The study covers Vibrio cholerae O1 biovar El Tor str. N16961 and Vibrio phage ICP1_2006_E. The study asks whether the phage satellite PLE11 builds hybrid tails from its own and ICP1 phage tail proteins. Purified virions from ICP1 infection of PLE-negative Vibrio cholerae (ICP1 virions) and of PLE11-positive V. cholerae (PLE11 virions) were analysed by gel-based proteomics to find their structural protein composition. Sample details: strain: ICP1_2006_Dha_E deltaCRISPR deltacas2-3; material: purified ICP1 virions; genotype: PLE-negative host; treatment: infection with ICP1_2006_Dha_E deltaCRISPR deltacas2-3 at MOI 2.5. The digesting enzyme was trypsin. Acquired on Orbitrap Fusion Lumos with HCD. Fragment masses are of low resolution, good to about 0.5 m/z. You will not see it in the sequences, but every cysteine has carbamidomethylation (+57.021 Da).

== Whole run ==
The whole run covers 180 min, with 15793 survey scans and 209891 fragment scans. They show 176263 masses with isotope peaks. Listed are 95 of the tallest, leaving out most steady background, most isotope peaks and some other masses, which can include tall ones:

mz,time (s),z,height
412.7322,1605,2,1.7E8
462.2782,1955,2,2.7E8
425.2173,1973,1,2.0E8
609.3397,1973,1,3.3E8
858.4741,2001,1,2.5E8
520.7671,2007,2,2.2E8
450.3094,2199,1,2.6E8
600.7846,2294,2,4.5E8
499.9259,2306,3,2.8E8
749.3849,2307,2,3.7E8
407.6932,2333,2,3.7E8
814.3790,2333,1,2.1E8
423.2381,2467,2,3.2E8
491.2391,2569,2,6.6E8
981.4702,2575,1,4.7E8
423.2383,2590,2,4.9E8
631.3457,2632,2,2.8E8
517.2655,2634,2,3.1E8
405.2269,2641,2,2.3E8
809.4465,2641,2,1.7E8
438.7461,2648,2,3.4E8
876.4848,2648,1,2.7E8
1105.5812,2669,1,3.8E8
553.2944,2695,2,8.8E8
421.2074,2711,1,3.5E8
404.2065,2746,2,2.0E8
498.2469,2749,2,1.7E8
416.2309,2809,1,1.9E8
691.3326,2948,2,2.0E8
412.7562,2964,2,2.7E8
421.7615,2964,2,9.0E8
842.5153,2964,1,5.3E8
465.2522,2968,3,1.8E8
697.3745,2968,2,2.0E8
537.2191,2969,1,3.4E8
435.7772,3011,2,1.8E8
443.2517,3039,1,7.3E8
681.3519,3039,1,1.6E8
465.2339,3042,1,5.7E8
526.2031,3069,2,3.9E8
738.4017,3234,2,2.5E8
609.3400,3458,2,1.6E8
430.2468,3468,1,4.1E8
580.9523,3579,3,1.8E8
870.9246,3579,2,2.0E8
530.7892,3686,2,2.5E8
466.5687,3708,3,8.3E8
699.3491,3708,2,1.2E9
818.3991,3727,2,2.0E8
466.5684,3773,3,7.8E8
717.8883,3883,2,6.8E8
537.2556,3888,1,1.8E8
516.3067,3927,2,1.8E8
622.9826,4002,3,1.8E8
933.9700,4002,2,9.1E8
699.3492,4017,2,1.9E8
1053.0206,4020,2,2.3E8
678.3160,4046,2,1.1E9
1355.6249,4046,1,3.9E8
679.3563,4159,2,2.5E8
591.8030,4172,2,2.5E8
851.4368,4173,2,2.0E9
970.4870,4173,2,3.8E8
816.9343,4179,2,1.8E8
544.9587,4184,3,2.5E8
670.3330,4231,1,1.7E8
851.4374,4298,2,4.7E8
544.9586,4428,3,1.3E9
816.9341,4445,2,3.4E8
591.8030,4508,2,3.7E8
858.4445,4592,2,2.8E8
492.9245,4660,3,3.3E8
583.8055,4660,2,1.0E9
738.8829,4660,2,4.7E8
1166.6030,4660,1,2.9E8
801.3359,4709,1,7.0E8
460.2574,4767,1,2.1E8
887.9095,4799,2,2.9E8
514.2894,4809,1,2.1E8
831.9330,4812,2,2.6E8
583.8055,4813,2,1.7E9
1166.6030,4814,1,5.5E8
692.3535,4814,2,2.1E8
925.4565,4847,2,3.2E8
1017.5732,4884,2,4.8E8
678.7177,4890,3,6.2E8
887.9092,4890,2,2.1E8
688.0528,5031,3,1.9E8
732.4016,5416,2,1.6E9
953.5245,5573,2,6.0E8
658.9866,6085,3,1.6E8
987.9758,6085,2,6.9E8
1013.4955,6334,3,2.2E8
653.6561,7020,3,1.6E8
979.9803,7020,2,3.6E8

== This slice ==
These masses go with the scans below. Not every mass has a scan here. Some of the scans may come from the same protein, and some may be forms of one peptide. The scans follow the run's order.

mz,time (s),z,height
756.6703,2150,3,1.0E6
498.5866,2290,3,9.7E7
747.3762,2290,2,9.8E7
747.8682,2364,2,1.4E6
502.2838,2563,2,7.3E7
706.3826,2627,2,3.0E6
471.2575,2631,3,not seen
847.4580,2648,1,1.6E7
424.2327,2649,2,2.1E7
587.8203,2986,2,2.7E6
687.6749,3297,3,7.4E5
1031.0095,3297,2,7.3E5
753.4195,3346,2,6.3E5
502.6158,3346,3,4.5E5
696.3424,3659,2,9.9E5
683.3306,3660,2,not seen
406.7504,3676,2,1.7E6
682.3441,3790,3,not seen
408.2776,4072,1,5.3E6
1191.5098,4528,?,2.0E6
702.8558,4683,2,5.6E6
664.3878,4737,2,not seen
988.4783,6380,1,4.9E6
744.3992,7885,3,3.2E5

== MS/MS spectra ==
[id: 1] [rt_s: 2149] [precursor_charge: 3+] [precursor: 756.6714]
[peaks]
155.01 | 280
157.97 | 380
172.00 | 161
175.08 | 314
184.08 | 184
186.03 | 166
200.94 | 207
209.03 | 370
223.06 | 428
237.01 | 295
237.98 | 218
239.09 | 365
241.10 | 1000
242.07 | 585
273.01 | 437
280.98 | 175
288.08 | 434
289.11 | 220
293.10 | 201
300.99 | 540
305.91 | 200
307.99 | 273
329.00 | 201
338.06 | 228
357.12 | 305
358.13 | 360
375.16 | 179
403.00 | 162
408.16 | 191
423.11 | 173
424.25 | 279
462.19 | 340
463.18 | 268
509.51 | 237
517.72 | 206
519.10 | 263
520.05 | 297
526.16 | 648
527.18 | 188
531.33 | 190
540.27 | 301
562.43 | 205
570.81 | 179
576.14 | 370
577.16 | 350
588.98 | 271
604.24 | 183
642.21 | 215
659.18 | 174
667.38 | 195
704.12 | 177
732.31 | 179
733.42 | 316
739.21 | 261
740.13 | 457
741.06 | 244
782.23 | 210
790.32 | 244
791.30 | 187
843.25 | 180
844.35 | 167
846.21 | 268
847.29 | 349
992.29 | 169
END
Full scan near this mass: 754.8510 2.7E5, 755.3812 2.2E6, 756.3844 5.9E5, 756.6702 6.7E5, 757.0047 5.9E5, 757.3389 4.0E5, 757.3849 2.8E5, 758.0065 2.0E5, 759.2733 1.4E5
Peak identities: 175.08: y1; 288.08: y2; 375.16: y3; 462.19: y4; 732.31: y8; 300.99: b2; 517.72: b11^2+; 740.13: b17^2+; 273.01: a2; 846.21: y10 or b8-NH3
Top candidate: HYSSSR[Deamidated]SGGGGGGGGCGGGGGVSSLR
Chance of being right: 0.30
Other candidates: none close
Protein: Keratin, type I cytoskeletal 10 (KRT10, P13645, Homo sapiens) (or a close relative), a common contaminant, if the peptide is right

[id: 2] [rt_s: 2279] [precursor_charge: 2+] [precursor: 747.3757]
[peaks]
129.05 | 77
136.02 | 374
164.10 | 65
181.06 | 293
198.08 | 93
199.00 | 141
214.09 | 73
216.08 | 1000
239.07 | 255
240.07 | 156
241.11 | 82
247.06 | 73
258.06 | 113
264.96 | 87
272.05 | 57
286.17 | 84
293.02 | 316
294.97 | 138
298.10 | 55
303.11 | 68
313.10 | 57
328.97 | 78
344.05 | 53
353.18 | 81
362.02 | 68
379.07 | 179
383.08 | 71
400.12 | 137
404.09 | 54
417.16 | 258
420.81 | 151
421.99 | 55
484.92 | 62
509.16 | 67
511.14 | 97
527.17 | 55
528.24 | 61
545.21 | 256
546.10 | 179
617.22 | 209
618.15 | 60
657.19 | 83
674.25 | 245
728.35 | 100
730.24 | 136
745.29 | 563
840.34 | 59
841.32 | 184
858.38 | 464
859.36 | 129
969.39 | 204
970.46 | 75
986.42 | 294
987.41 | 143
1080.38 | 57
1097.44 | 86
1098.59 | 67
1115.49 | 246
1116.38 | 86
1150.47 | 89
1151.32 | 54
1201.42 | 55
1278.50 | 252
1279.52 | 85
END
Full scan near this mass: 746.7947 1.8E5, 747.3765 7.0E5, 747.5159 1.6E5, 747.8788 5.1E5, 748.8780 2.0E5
Peak identities: 303.11: y2; 417.16: y3; 545.21: y4; 674.25: y5; 745.29: y6; 858.38: y7; 986.42: y8; 1115.49: y9; 1278.50: y10; 216.08: b2; 379.07: b3; 129.05: y1-H2O; 286.17: y2-NH3; 400.12: y3-NH3; 527.17: y4-H2O; 528.24: y4-NH3; 657.19: y5-NH3; 728.35: y6-NH3; 840.34: y7-H2O; 841.32: y7-NH3; 420.81: y7-H2O^2+; 969.39: y8-NH3; 1097.44: y9-H2O; 198.08: b2-H2O; 199.00: b2-NH3; 362.02: b3-NH3; 136.02: immonium Y; 859.36: y7 isotope; 970.46: y8-NH3 isotope; 987.41: y8 isotope; 1098.59: y9-H2O isotope; 1116.38: y9 isotope; 1279.52: y10 isotope
Top candidate: SQYEQLAEQNRK
Chance of being right: 0.99
Other candidates: none close
Protein: Keratin, type I cytoskeletal 10 (KRT10, P13645, Homo sapiens) (or a close relative), a common contaminant

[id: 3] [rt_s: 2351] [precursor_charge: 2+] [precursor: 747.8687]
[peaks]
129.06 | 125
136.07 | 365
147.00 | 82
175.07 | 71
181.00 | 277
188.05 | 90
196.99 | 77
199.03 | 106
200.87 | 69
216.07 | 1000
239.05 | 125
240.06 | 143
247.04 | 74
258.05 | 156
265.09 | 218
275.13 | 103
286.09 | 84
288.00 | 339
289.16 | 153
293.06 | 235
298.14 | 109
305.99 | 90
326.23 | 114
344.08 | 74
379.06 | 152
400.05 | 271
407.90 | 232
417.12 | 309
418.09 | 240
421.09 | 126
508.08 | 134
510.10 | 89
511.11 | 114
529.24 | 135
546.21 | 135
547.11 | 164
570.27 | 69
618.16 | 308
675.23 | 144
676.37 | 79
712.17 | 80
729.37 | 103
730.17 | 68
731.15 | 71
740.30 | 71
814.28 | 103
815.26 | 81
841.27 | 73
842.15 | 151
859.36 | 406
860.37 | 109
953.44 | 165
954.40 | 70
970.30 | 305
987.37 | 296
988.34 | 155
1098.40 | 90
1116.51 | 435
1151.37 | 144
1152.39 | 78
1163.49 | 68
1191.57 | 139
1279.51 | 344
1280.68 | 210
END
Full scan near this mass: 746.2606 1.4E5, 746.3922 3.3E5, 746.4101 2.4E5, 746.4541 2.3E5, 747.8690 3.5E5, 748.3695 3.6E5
Compared with scan 2, this peptide measures about 0.99 Da heavier. Shared peaks include that scan's b2, b3 and y3.
Peak identities: 147.00: y1; 417.12: y3; 546.21: y4; 675.23: y5; 859.36: y7; 987.37: y8; 1116.51: y9; 1279.51: y10; 216.07: b2; 379.06: b3; 508.08: b4; 129.06: y1-H2O; 286.09: y2-NH3; 400.05: y3-NH3; 529.24: y4-NH3; 841.27: y7-H2O; 199.03: b2-NH3; 618.16: b5-H2O; 731.15: b6-H2O; 188.05: a2; 136.07: immonium Y; 676.37: y5 isotope; 860.37: y7 isotope; 988.34: y8 isotope; 1280.68: y10 isotope
Top candidate: SQYEQLAEQ[Deamidated]NRK
Chance of being right: 0.55
Other candidates: SQYEQLAEQNR[Deamidated]K 0.25; SQYEQLAEQN[Deamidated]RK 0.10
Localization is not certain.
Protein: Keratin, type I cytoskeletal 10 (KRT10, P13645, Homo sapiens) (or a close relative), a common contaminant

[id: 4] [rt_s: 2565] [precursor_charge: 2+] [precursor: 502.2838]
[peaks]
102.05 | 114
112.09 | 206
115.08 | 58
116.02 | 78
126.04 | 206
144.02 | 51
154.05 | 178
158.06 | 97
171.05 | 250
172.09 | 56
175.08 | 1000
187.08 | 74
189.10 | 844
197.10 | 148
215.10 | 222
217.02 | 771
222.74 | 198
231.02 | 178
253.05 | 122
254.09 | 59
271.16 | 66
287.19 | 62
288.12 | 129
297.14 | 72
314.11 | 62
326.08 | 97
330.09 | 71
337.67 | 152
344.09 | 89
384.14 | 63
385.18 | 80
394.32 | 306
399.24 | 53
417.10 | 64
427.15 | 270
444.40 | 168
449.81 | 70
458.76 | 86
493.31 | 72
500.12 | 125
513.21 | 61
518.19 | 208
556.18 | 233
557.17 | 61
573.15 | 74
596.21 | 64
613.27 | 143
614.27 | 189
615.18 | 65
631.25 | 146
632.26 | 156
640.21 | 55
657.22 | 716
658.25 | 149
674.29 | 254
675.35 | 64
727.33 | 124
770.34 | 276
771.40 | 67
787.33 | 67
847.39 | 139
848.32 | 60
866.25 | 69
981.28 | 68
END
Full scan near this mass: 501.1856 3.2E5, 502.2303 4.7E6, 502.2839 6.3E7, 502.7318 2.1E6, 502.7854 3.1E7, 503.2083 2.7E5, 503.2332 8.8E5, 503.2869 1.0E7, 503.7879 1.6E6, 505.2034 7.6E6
Peak identities: 175.08: y1; 444.40: y3; 287.19: y4^2+; 674.29: y5; 337.67: y5^2+; 787.33: y6; 394.32: y6^2+; 458.76: y7^2+; 217.02: b2; 330.09: b3; 158.06: y1-NH3; 314.11: y2-NH3; 427.15: y3-NH3; 556.18: y4-NH3; 770.34: y6-NH3; 189.10: a2; 493.31: p-H2O^2+; 557.17: y4-NH3 isotope; 675.35: y5 isotope; 771.40: y6-NH3 isotope
Top candidate: SEITELRR
Chance of being right: 0.99
Other candidates: none close
Protein: Keratin, type I cytoskeletal 10 (KRT10, P13645, Homo sapiens) (or a close relative), a common contaminant

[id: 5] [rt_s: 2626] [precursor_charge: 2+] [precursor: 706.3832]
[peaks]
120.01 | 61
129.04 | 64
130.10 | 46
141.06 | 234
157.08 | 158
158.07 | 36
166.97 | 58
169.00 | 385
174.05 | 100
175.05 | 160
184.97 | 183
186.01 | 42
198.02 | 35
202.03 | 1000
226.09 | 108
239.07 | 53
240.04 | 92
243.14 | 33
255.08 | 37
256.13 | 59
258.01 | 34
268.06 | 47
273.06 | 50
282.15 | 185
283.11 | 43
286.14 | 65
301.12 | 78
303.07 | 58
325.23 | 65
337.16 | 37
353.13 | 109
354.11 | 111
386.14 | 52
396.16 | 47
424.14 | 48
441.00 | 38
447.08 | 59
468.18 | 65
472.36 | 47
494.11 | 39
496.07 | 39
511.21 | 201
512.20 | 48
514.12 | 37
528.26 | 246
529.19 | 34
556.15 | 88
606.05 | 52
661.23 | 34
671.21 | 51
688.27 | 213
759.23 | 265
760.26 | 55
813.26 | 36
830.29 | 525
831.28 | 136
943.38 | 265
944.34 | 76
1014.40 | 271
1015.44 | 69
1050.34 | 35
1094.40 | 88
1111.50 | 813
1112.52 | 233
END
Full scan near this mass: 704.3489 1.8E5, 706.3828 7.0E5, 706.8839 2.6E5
Peak identities: 175.05: y1; 303.07: y2; 528.26: y4; 688.27: y5; 759.23: y6; 830.29: y7; 943.38: y8; 472.36: y8^2+; 1014.40: y9; 1111.50: y10; 556.15: y10^2+; 202.03: b2; 301.12: b3; 157.08: y1-H2O; 286.14: y2-NH3; 511.21: y4-NH3; 671.21: y5-NH3; 813.26: y7-NH3; 1094.40: y10-NH3; 184.97: b2-NH3; 174.05: a2; 273.06: a3; 512.20: y4-NH3 isotope; 529.19: y4 isotope; 760.26: y6 isotope; 831.28: y7 isotope; 944.34: y8 isotope; 1015.44: y9 isotope; 1112.52: y10 isotope
Top candidate: SNVPALAACPQKR
Chance of being right: 0.99
Other candidates: none close
Protein: Small ribosomal subunit protein uS12 (rpsL, Q9KUZ9, Vibrio cholerae)

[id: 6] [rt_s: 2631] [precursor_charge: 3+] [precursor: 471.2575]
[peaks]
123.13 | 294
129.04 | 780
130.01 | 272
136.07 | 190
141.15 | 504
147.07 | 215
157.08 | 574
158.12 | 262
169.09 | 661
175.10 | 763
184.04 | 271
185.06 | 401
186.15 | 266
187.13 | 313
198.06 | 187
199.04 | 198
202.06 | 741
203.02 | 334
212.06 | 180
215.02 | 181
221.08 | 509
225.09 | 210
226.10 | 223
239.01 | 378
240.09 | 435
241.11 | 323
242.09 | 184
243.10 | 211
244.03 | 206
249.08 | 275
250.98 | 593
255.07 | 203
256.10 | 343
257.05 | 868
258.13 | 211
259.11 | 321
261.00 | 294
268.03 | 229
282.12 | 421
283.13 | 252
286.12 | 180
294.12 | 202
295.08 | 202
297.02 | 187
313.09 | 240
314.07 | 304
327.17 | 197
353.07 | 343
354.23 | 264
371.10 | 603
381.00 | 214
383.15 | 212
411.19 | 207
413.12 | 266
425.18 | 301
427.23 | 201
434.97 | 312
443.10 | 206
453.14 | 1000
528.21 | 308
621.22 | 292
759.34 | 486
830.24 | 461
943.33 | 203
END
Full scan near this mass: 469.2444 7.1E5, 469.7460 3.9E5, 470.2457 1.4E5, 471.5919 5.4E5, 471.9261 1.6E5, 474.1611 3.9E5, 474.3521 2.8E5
Same neutral mass as scan 5, at another charge and at about the same time. Shared peaks include scan 5's b2, y1, y4, y6, y7 and y8.
Peak identities: 175.10: y1; 528.21: y4; 759.34: y6; 830.24: y7; 943.33: y8; 202.06: b2; 327.17: b7^2+; 157.08: y1-H2O; 286.12: y2-NH3; 184.04: b2-H2O; 185.06: b2-NH3
Top candidate: SNVPALAACPQKR
Chance of being right: 0.99
Other candidates: none close
Protein: Small ribosomal subunit protein uS12 (rpsL, Q9KUZ9, Vibrio cholerae)

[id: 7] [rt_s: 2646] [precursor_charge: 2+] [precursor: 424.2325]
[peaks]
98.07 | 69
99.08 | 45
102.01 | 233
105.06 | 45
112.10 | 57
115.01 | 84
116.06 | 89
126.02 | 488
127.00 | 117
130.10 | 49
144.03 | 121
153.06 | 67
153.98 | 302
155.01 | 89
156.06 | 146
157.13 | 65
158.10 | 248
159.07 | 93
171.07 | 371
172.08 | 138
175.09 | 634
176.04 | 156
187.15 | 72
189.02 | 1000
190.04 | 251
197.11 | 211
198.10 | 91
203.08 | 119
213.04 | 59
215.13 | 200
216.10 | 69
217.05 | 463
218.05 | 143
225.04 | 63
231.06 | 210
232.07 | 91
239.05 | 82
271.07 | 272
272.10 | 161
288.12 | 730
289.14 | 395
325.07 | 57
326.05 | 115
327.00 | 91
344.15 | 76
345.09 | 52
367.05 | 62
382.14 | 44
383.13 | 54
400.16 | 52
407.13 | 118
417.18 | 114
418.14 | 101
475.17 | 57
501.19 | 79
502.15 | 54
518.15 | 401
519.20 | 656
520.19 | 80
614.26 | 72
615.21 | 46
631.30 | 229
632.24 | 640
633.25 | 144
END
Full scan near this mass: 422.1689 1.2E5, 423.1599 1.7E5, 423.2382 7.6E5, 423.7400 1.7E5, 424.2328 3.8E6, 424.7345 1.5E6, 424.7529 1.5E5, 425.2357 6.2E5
Against scan 4, the neutral mass is about 156.10 Da lighter. Recurring here: scan 4's b2 and y1. Shifted by that mass: that scan's y3 to 288.12 (y2 here), y5 to 518.15 (y4 here), y6 to 631.30 (y5 here).
Peak identities: 175.09: y1; 288.12: y2; 417.18: y3; 518.15: y4; 631.30: y5; 217.05: b2; 271.07: y2-NH3; 400.16: y3-NH3; 501.19: y4-NH3; 614.26: y5-NH3; 189.02: a2
Top candidate: SEITELR
Chance of being right: 0.90
Other candidates: none close
Protein: Keratin, type I cytoskeletal 10 (KRT10, P13645, Homo sapiens) (or a close relative), a common contaminant

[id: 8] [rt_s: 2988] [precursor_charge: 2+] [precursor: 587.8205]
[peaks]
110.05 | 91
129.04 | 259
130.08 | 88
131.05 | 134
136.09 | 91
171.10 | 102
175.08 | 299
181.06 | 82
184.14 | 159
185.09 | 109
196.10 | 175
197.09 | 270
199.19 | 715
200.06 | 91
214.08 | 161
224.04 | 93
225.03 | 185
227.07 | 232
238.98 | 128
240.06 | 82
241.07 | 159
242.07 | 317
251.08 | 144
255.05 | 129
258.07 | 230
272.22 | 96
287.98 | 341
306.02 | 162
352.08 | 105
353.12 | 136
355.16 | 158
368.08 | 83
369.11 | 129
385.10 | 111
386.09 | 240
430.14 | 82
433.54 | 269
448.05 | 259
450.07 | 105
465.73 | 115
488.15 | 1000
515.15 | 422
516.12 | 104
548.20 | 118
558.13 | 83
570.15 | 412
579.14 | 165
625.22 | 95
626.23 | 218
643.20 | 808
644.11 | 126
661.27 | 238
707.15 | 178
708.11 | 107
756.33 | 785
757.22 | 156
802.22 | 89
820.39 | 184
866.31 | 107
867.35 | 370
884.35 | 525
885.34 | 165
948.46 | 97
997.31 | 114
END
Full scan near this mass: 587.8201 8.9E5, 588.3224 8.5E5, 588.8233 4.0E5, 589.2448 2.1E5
Peak identities: 175.08: y1; 258.07: b2; 272.22: y2-H2O; 241.07: b2-NH3; 353.12: b3-H2O; 626.23: b5-H2O; 867.35: b7-H2O; 579.14: p-H2O^2+
Top candidate: QELICKLDR
Chance of being right: 0.50
Other candidates: ALGECLIKDR 0.05
More than one sequence is compatible with the scan.

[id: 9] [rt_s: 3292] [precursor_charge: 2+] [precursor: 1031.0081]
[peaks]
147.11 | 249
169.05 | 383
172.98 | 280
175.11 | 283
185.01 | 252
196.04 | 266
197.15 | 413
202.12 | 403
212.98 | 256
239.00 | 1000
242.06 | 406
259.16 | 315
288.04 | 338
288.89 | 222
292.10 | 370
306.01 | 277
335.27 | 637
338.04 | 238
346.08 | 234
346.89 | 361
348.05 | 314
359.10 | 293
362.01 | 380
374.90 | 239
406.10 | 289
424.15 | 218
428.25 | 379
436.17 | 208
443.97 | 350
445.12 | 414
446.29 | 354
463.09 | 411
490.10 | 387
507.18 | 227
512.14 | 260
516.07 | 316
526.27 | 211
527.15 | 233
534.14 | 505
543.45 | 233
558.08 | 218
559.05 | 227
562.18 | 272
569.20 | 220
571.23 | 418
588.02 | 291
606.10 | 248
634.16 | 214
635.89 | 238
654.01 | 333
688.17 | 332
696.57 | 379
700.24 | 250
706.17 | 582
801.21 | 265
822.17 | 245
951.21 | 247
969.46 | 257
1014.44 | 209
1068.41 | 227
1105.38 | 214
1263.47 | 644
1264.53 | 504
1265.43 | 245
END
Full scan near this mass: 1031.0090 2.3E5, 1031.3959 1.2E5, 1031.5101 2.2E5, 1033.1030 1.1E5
Peak identities: 147.11: y1; 335.27: y3; 463.09: y4; 534.14: y5; 706.17: y7; 1263.47: y12; 696.57: y13^2+; 202.12: b2; 259.16: b3; 406.10: b4; 507.18: b5; 951.21: y9-NH3; 185.01: b2-NH3; 490.10: b5-NH3; 1264.53: y12 isotope
Top candidate: NSGM[Oxidation]TYKPVVFDTAAQTSK
Chance of being right: 0.99
Other candidates: none close
Protein: Amino acid ABC transporter, periplasmic amino acid-binding protein (VC_1362, Q9KS97, Vibrio cholerae)

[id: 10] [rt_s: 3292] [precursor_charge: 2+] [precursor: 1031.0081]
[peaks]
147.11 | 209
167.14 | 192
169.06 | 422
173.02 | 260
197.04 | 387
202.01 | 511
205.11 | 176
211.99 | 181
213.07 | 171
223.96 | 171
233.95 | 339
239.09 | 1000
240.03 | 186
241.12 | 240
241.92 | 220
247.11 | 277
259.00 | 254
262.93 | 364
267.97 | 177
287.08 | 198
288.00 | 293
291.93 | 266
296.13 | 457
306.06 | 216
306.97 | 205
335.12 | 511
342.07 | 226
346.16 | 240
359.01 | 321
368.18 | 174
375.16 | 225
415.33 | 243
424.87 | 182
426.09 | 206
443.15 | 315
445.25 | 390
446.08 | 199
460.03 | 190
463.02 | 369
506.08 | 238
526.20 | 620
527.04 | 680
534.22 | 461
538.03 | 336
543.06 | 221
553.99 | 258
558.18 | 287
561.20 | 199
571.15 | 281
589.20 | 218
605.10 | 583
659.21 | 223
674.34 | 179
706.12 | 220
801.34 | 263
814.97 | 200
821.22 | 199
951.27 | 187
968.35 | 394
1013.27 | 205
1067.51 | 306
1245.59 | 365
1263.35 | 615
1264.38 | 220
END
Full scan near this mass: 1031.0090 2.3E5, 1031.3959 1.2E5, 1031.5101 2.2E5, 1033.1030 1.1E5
Same precursor as scan 9 and at about the same time. Shared peaks include that scan's b2, b3, y1, y3, y4, y5, y7 and y12.
Peak identities: 147.11: y1; 233.95: y2; 335.12: y3; 463.02: y4; 534.22: y5; 605.10: y6; 706.12: y7; 821.22: y8; 968.35: y9; 1067.51: y10; 1263.35: y12; 202.01: b2; 259.00: b3; 951.27: y9-NH3; 241.12: b3-H2O; 1264.38: y12 isotope
Top candidate: NSGM[Oxidation]TYKPVVFDTAAQTSK
Chance of being right: 0.99
Other candidates: none close
Protein: Amino acid ABC transporter, periplasmic amino acid-binding protein (VC_1362, Q9KS97, Vibrio cholerae)

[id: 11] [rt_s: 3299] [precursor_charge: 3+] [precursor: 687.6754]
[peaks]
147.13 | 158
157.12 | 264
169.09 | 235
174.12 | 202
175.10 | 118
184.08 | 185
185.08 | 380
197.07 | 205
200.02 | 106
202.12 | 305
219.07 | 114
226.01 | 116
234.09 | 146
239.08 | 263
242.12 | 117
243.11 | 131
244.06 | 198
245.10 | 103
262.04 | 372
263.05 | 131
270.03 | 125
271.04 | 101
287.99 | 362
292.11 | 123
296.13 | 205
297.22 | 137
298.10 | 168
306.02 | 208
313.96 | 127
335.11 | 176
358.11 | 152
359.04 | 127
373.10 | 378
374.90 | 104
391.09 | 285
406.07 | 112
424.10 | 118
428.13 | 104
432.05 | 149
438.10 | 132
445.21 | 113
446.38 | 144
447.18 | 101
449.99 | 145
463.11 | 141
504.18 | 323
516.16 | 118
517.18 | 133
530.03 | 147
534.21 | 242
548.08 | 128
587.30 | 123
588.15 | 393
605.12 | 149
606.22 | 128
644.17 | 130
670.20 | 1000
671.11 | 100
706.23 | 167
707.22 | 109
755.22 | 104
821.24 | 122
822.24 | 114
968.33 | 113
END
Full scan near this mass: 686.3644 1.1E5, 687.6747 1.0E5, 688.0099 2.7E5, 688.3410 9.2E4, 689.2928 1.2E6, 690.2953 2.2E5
Same neutral mass as scan 9, at another charge and at about the same time. The peaks in common include scan 9's b2, b4, y1, y3, y4 and y7.
Peak identities: 147.13: y1; 234.09: y2; 335.11: y3; 463.11: y4; 605.12: y6; 706.23: y7; 821.24: y8; 968.33: y9; 202.12: b2; 406.07: b4; 670.20: b6; 445.21: y4-H2O; 516.16: y5-H2O; 517.18: y5-NH3; 184.08: b2-H2O; 185.08: b2-NH3; 534.21: y5 or y10^2+; 671.11: b6 isotope
Top candidate: NSGM[Oxidation]TYKPVVFDTAAQTSK
Chance of being right: 0.99
Other candidates: none close
Protein: Amino acid ABC transporter, periplasmic amino acid-binding protein (VC_1362, Q9KS97, Vibrio cholerae)

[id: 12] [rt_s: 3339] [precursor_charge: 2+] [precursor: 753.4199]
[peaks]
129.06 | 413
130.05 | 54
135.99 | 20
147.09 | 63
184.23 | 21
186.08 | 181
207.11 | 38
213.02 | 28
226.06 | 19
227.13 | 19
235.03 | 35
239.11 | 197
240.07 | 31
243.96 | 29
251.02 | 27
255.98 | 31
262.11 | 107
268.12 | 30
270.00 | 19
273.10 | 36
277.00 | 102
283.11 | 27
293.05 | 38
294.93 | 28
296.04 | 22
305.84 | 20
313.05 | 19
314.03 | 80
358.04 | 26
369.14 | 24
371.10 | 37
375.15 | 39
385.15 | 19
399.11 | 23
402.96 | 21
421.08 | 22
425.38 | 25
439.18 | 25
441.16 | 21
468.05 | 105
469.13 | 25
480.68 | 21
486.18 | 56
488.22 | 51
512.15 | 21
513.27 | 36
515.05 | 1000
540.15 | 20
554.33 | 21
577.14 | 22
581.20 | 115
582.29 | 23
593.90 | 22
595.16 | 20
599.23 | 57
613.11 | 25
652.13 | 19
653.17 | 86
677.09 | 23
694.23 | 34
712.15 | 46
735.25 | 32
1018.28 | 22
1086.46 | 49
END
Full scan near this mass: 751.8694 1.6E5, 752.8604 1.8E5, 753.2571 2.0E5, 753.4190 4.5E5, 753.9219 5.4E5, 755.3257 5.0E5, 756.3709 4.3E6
Peak identities: 147.09: y1; 262.11: y2; 375.15: y3; 488.22: y4; 1086.46: y10; 235.03: b2; 129.06: y1-H2O; 207.11: a2
Top candidate: FSGKPDTATIIIDK
Chance of being right: 0.90
Other candidates: none close
Protein: Uncharacterized protein ORF34 (ORF34, F1D156, Vibrio phage ICP1)

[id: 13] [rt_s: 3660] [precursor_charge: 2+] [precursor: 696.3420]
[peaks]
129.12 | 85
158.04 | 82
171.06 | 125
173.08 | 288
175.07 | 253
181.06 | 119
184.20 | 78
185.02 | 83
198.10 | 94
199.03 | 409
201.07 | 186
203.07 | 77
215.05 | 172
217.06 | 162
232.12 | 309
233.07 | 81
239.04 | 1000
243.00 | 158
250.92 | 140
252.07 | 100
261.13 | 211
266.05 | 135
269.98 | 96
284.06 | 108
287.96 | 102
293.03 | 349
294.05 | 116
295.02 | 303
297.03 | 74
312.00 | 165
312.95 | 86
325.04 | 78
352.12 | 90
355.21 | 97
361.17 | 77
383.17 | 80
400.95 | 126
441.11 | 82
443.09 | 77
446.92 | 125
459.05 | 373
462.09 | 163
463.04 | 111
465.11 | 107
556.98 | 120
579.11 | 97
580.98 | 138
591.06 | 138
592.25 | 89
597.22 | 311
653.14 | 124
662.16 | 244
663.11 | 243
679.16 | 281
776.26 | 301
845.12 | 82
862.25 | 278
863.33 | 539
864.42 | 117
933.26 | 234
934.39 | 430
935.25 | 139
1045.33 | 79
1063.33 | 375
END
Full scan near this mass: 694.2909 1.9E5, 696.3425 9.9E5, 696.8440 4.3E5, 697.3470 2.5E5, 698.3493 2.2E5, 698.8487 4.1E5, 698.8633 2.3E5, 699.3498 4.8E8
Peak identities: 175.07: y1; 232.12: y2; 361.17: y3; 462.09: y4; 591.06: y5; 662.16: y6; 862.25: y8; 933.26: y9; 217.06: b2; 459.05: b4; 158.04: y1-NH3; 215.05: y2-NH3; 1045.33: y10-NH3; 199.03: b2-H2O; 312.00: b3-H2O; 441.11: b4-H2O
Top candidate: Q[Deamidated]SLEASLAETEGR
Chance of being right: 0.30
Other candidates: none close
Protein: Keratin, type I cytoskeletal 10 (KRT10, P13645, Homo sapiens) (or a close relative), a common contaminant, if the peptide is right

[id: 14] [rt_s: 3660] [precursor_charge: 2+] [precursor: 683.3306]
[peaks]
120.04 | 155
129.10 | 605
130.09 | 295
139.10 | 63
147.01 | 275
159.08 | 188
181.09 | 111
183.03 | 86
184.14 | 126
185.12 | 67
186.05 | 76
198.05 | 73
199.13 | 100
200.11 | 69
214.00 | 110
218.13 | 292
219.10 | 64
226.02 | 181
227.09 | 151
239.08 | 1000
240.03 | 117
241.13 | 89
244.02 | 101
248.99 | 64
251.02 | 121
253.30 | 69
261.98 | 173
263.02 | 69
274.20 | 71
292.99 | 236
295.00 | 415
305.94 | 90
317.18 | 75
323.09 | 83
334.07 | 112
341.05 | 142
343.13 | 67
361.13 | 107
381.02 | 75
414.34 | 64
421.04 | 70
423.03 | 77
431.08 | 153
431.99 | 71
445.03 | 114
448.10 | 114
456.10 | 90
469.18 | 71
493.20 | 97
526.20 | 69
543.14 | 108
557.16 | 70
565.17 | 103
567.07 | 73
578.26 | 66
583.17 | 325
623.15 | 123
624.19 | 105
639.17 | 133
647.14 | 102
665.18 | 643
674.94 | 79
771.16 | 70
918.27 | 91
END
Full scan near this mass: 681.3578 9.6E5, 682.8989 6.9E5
Peak identities: 147.01: y1; 218.13: y2; 317.18: y3; 431.08: y4; 578.26: y5; 244.02: b2; 129.10: y1-H2O; 226.02: b2-H2O; 341.05: b3-H2O; 456.10: b4-H2O; 771.16: b6-NH3; 918.27: b7-NH3; 120.04: immonium F; 159.08: immonium W
Top candidate: QDDDKWFNVAK
Chance of being right: 0.99
Other candidates: none close
Protein: Amino acid ABC transporter, periplasmic amino acid-binding protein (VC_1362, Q9KS97, Vibrio cholerae)

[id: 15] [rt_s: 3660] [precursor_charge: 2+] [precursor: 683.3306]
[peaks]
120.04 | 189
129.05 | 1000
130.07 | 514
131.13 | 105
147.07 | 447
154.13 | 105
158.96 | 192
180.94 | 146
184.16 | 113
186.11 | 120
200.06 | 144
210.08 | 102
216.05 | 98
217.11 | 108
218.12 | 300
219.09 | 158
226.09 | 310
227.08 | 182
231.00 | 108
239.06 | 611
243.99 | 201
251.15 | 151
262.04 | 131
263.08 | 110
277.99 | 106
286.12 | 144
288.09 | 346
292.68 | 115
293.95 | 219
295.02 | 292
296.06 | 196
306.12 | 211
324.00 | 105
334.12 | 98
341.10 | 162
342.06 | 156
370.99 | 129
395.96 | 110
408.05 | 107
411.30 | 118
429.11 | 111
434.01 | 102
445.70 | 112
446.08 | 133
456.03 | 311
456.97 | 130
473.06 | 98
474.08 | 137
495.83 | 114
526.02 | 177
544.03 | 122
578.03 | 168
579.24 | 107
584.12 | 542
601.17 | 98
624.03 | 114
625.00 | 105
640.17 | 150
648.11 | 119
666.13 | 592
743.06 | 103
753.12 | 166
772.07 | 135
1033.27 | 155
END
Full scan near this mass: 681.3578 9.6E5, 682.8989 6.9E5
The same precursor as scan 14 and at about the same time. The peaks in common include scan 14's b2, y1 and y2.
Peak identities: 147.07: y1; 218.12: y2; 243.99: b2; 474.08: b4; 129.05: y1-H2O; 200.06: y2-H2O; 226.09: b2-H2O; 341.10: b3-H2O; 456.03: b4-H2O; 584.12: b5-H2O; 216.05: a2; 446.08: a4; 120.04: immonium F; 158.96: immonium W
Top candidate: QDDDKWFNVAK
Chance of being right: 0.99
Other candidates: none close
Protein: Amino acid ABC transporter, periplasmic amino acid-binding protein (VC_1362, Q9KS97, Vibrio cholerae)

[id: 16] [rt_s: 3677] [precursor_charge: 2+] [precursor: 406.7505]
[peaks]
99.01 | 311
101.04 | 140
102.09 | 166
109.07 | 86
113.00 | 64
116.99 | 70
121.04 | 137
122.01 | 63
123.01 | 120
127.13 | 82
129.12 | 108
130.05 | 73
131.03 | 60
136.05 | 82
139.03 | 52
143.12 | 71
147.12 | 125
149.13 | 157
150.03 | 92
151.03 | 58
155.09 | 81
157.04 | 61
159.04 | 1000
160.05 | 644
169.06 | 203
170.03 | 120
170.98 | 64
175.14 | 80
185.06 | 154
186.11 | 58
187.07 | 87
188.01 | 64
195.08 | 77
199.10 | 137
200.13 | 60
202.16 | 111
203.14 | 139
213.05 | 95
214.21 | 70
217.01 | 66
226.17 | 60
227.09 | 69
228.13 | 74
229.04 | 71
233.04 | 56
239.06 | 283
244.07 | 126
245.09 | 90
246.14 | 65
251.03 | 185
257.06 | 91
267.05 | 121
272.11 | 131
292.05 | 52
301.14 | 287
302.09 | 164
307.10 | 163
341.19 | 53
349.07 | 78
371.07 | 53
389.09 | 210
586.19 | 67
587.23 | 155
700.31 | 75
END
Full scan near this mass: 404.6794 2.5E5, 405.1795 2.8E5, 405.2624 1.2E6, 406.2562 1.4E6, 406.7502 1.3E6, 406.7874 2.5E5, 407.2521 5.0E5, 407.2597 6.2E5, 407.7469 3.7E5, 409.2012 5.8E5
Peak identities: 147.12: y1; 244.07: y2; 301.14: y3; 586.19: y6; 129.12: y1-H2O; 226.17: y2-H2O; 199.10: a2
Top candidate: ILGLDGPK
Chance of being right: 0.90
Other candidates: none close
Protein: Amino acid ABC transporter, periplasmic amino acid-binding protein (VC_1362, Q9KS97, Vibrio cholerae)

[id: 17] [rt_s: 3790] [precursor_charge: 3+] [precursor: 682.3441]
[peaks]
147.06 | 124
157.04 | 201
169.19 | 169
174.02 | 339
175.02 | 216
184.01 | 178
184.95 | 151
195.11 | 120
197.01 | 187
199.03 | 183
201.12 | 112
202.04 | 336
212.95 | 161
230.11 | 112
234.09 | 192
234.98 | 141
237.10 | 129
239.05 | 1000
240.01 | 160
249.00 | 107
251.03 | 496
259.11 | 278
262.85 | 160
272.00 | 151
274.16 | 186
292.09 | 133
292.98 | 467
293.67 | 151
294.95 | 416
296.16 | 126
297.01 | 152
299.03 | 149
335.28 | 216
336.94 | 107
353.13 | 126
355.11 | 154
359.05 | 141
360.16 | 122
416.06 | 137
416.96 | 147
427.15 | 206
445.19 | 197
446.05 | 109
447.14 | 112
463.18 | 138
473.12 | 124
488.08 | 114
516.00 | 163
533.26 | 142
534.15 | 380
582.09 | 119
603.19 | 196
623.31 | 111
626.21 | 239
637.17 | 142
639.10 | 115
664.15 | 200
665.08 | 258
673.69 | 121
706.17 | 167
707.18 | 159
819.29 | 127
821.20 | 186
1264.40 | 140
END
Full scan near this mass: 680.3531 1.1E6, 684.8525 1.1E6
Relative to scan 9, the neutral mass is about 15.99 Da lighter. The peaks in common include that scan's b2, b3, y1, y3, y4, y5 and y7.
Peak identities: 147.06: y1; 234.09: y2; 335.28: y3; 463.18: y4; 534.15: y5; 706.17: y7; 821.20: y8; 202.04: b2; 259.11: b3; 445.19: y4-H2O; 184.01: b2-H2O; 473.12: b5-H2O; 637.17: b6-NH3; 174.02: a2
Top candidate: NSGMTYKPVVFDTAAQTSK
Chance of being right: 0.99
Other candidates: none close
Protein: Amino acid ABC transporter, periplasmic amino acid-binding protein (VC_1362, Q9KS97, Vibrio cholerae)

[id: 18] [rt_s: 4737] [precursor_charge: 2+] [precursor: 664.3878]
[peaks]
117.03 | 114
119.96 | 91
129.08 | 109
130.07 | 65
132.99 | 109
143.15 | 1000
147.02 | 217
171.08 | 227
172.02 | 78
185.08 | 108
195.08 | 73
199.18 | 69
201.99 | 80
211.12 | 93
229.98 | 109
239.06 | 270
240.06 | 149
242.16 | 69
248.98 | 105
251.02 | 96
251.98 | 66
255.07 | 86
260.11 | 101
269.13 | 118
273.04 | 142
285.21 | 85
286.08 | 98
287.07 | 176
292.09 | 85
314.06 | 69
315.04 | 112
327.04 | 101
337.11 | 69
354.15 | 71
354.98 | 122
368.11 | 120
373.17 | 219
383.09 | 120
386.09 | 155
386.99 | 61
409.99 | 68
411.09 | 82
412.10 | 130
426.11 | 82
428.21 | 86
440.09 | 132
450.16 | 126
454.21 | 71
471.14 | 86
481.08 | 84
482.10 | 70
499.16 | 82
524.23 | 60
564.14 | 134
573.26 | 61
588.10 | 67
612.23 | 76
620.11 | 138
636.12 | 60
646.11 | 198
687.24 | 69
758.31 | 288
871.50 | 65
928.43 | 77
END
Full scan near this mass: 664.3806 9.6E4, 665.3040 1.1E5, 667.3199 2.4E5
Peak identities: 147.02: y1; 260.11: y2; 373.17: y3; 573.26: y5; 687.24: y6; 758.31: y7; 871.50: y8; 928.43: y9; 171.08: b2; 286.08: b3; 129.08: y1-H2O; 242.16: y2-H2O; 383.09: b4-NH3; 440.09: b5-NH3; 143.15: a2
Top candidate: GIDNGIANSILIK
Chance of being right: 0.99
Other candidates: none close
Protein: Enolase (eno, Q9KPC5, Vibrio cholerae)

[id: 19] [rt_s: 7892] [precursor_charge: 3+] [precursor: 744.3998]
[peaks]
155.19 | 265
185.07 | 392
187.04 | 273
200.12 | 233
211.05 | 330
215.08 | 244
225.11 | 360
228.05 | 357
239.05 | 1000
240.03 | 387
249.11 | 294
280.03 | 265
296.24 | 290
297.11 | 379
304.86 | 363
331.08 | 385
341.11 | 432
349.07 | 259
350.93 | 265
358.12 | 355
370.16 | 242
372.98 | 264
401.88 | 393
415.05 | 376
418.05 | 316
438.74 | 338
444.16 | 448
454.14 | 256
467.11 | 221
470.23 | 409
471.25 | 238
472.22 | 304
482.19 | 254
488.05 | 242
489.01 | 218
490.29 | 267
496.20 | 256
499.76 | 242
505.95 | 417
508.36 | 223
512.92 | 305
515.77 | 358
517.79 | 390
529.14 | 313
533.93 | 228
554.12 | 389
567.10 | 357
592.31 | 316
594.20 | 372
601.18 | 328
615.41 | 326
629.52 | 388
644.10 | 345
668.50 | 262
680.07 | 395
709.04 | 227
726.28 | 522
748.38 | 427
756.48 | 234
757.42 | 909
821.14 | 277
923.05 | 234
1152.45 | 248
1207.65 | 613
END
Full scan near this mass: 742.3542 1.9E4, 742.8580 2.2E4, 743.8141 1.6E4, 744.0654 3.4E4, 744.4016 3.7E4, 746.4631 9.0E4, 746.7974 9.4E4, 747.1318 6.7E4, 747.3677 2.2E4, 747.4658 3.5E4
Peak identities: -
Top candidate: not identified

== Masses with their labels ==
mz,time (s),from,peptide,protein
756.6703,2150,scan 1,HYSSSR[Deamidated]SGGGGGGGGCGGGGGVSSLR (only a guess),"KRT10 of Homo sapiens (or a close relative), a contaminant, if the peptide is right"
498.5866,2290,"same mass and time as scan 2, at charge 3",SQYEQLAEQNRK,"KRT10 of Homo sapiens (or a close relative), a contaminant"
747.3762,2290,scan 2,SQYEQLAEQNRK,"KRT10 of Homo sapiens (or a close relative), a contaminant"
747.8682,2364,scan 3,SQYEQLAEQ[Deamidated]NRK (site uncertain),"KRT10 of Homo sapiens (or a close relative), a contaminant"
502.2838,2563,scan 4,SEITELRR,"KRT10 of Homo sapiens (or a close relative), a contaminant"
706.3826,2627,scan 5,SNVPALAACPQKR,rpsL
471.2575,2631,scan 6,SNVPALAACPQKR,rpsL
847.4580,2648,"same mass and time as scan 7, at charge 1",SEITELR,"KRT10 of Homo sapiens (or a close relative), a contaminant"
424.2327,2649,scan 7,SEITELR,"KRT10 of Homo sapiens (or a close relative), a contaminant"
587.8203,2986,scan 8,QELICKLDR (uncertain),-
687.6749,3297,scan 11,NSGM[Oxidation]TYKPVVFDTAAQTSK,"Amino acid ABC transporter, periplasmic amino acid-binding protein (Q9KS97)"
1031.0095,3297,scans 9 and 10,NSGM[Oxidation]TYKPVVFDTAAQTSK,"Amino acid ABC transporter, periplasmic amino acid-binding protein (Q9KS97)"
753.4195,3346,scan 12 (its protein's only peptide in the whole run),FSGKPDTATIIIDK,ORF34 (rests on one peptide)
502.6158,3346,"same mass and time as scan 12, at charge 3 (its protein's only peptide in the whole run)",FSGKPDTATIIIDK,ORF34 (rests on one peptide)
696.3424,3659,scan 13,Q[Deamidated]SLEASLAETEGR (only a guess),"KRT10 of Homo sapiens (or a close relative), a contaminant, if the peptide is right"
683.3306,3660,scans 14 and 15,QDDDKWFNVAK,"Amino acid ABC transporter, periplasmic amino acid-binding protein (Q9KS97)"
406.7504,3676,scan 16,ILGLDGPK,"Amino acid ABC transporter, periplasmic amino acid-binding protein (Q9KS97)"
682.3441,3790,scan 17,NSGMTYKPVVFDTAAQTSK,"Amino acid ABC transporter, periplasmic amino acid-binding protein (Q9KS97)"
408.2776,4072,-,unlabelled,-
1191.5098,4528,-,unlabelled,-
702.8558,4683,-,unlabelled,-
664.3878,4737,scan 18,GIDNGIANSILIK,eno
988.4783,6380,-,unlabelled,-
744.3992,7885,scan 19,unlabelled,-

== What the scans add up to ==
- Scans 2, 3, 4 and 7: 3 peptides of Keratin, type I cytoskeletal 10 (KRT10, P13645, Homo sapiens), a common contaminant. These scans cover residues 323-334 and 363-370 of its 584 residues. Scans 1 and 13 may belong here too.
- Scans 9, 10, 11, 14, 15, 16 and 17: 3 peptides of Amino acid ABC transporter, periplasmic amino acid-binding protein (VC_1362, Q9KS97, Vibrio cholerae). These scans cover residues 169-187, 235-245 and 278-285 of its 342 residues.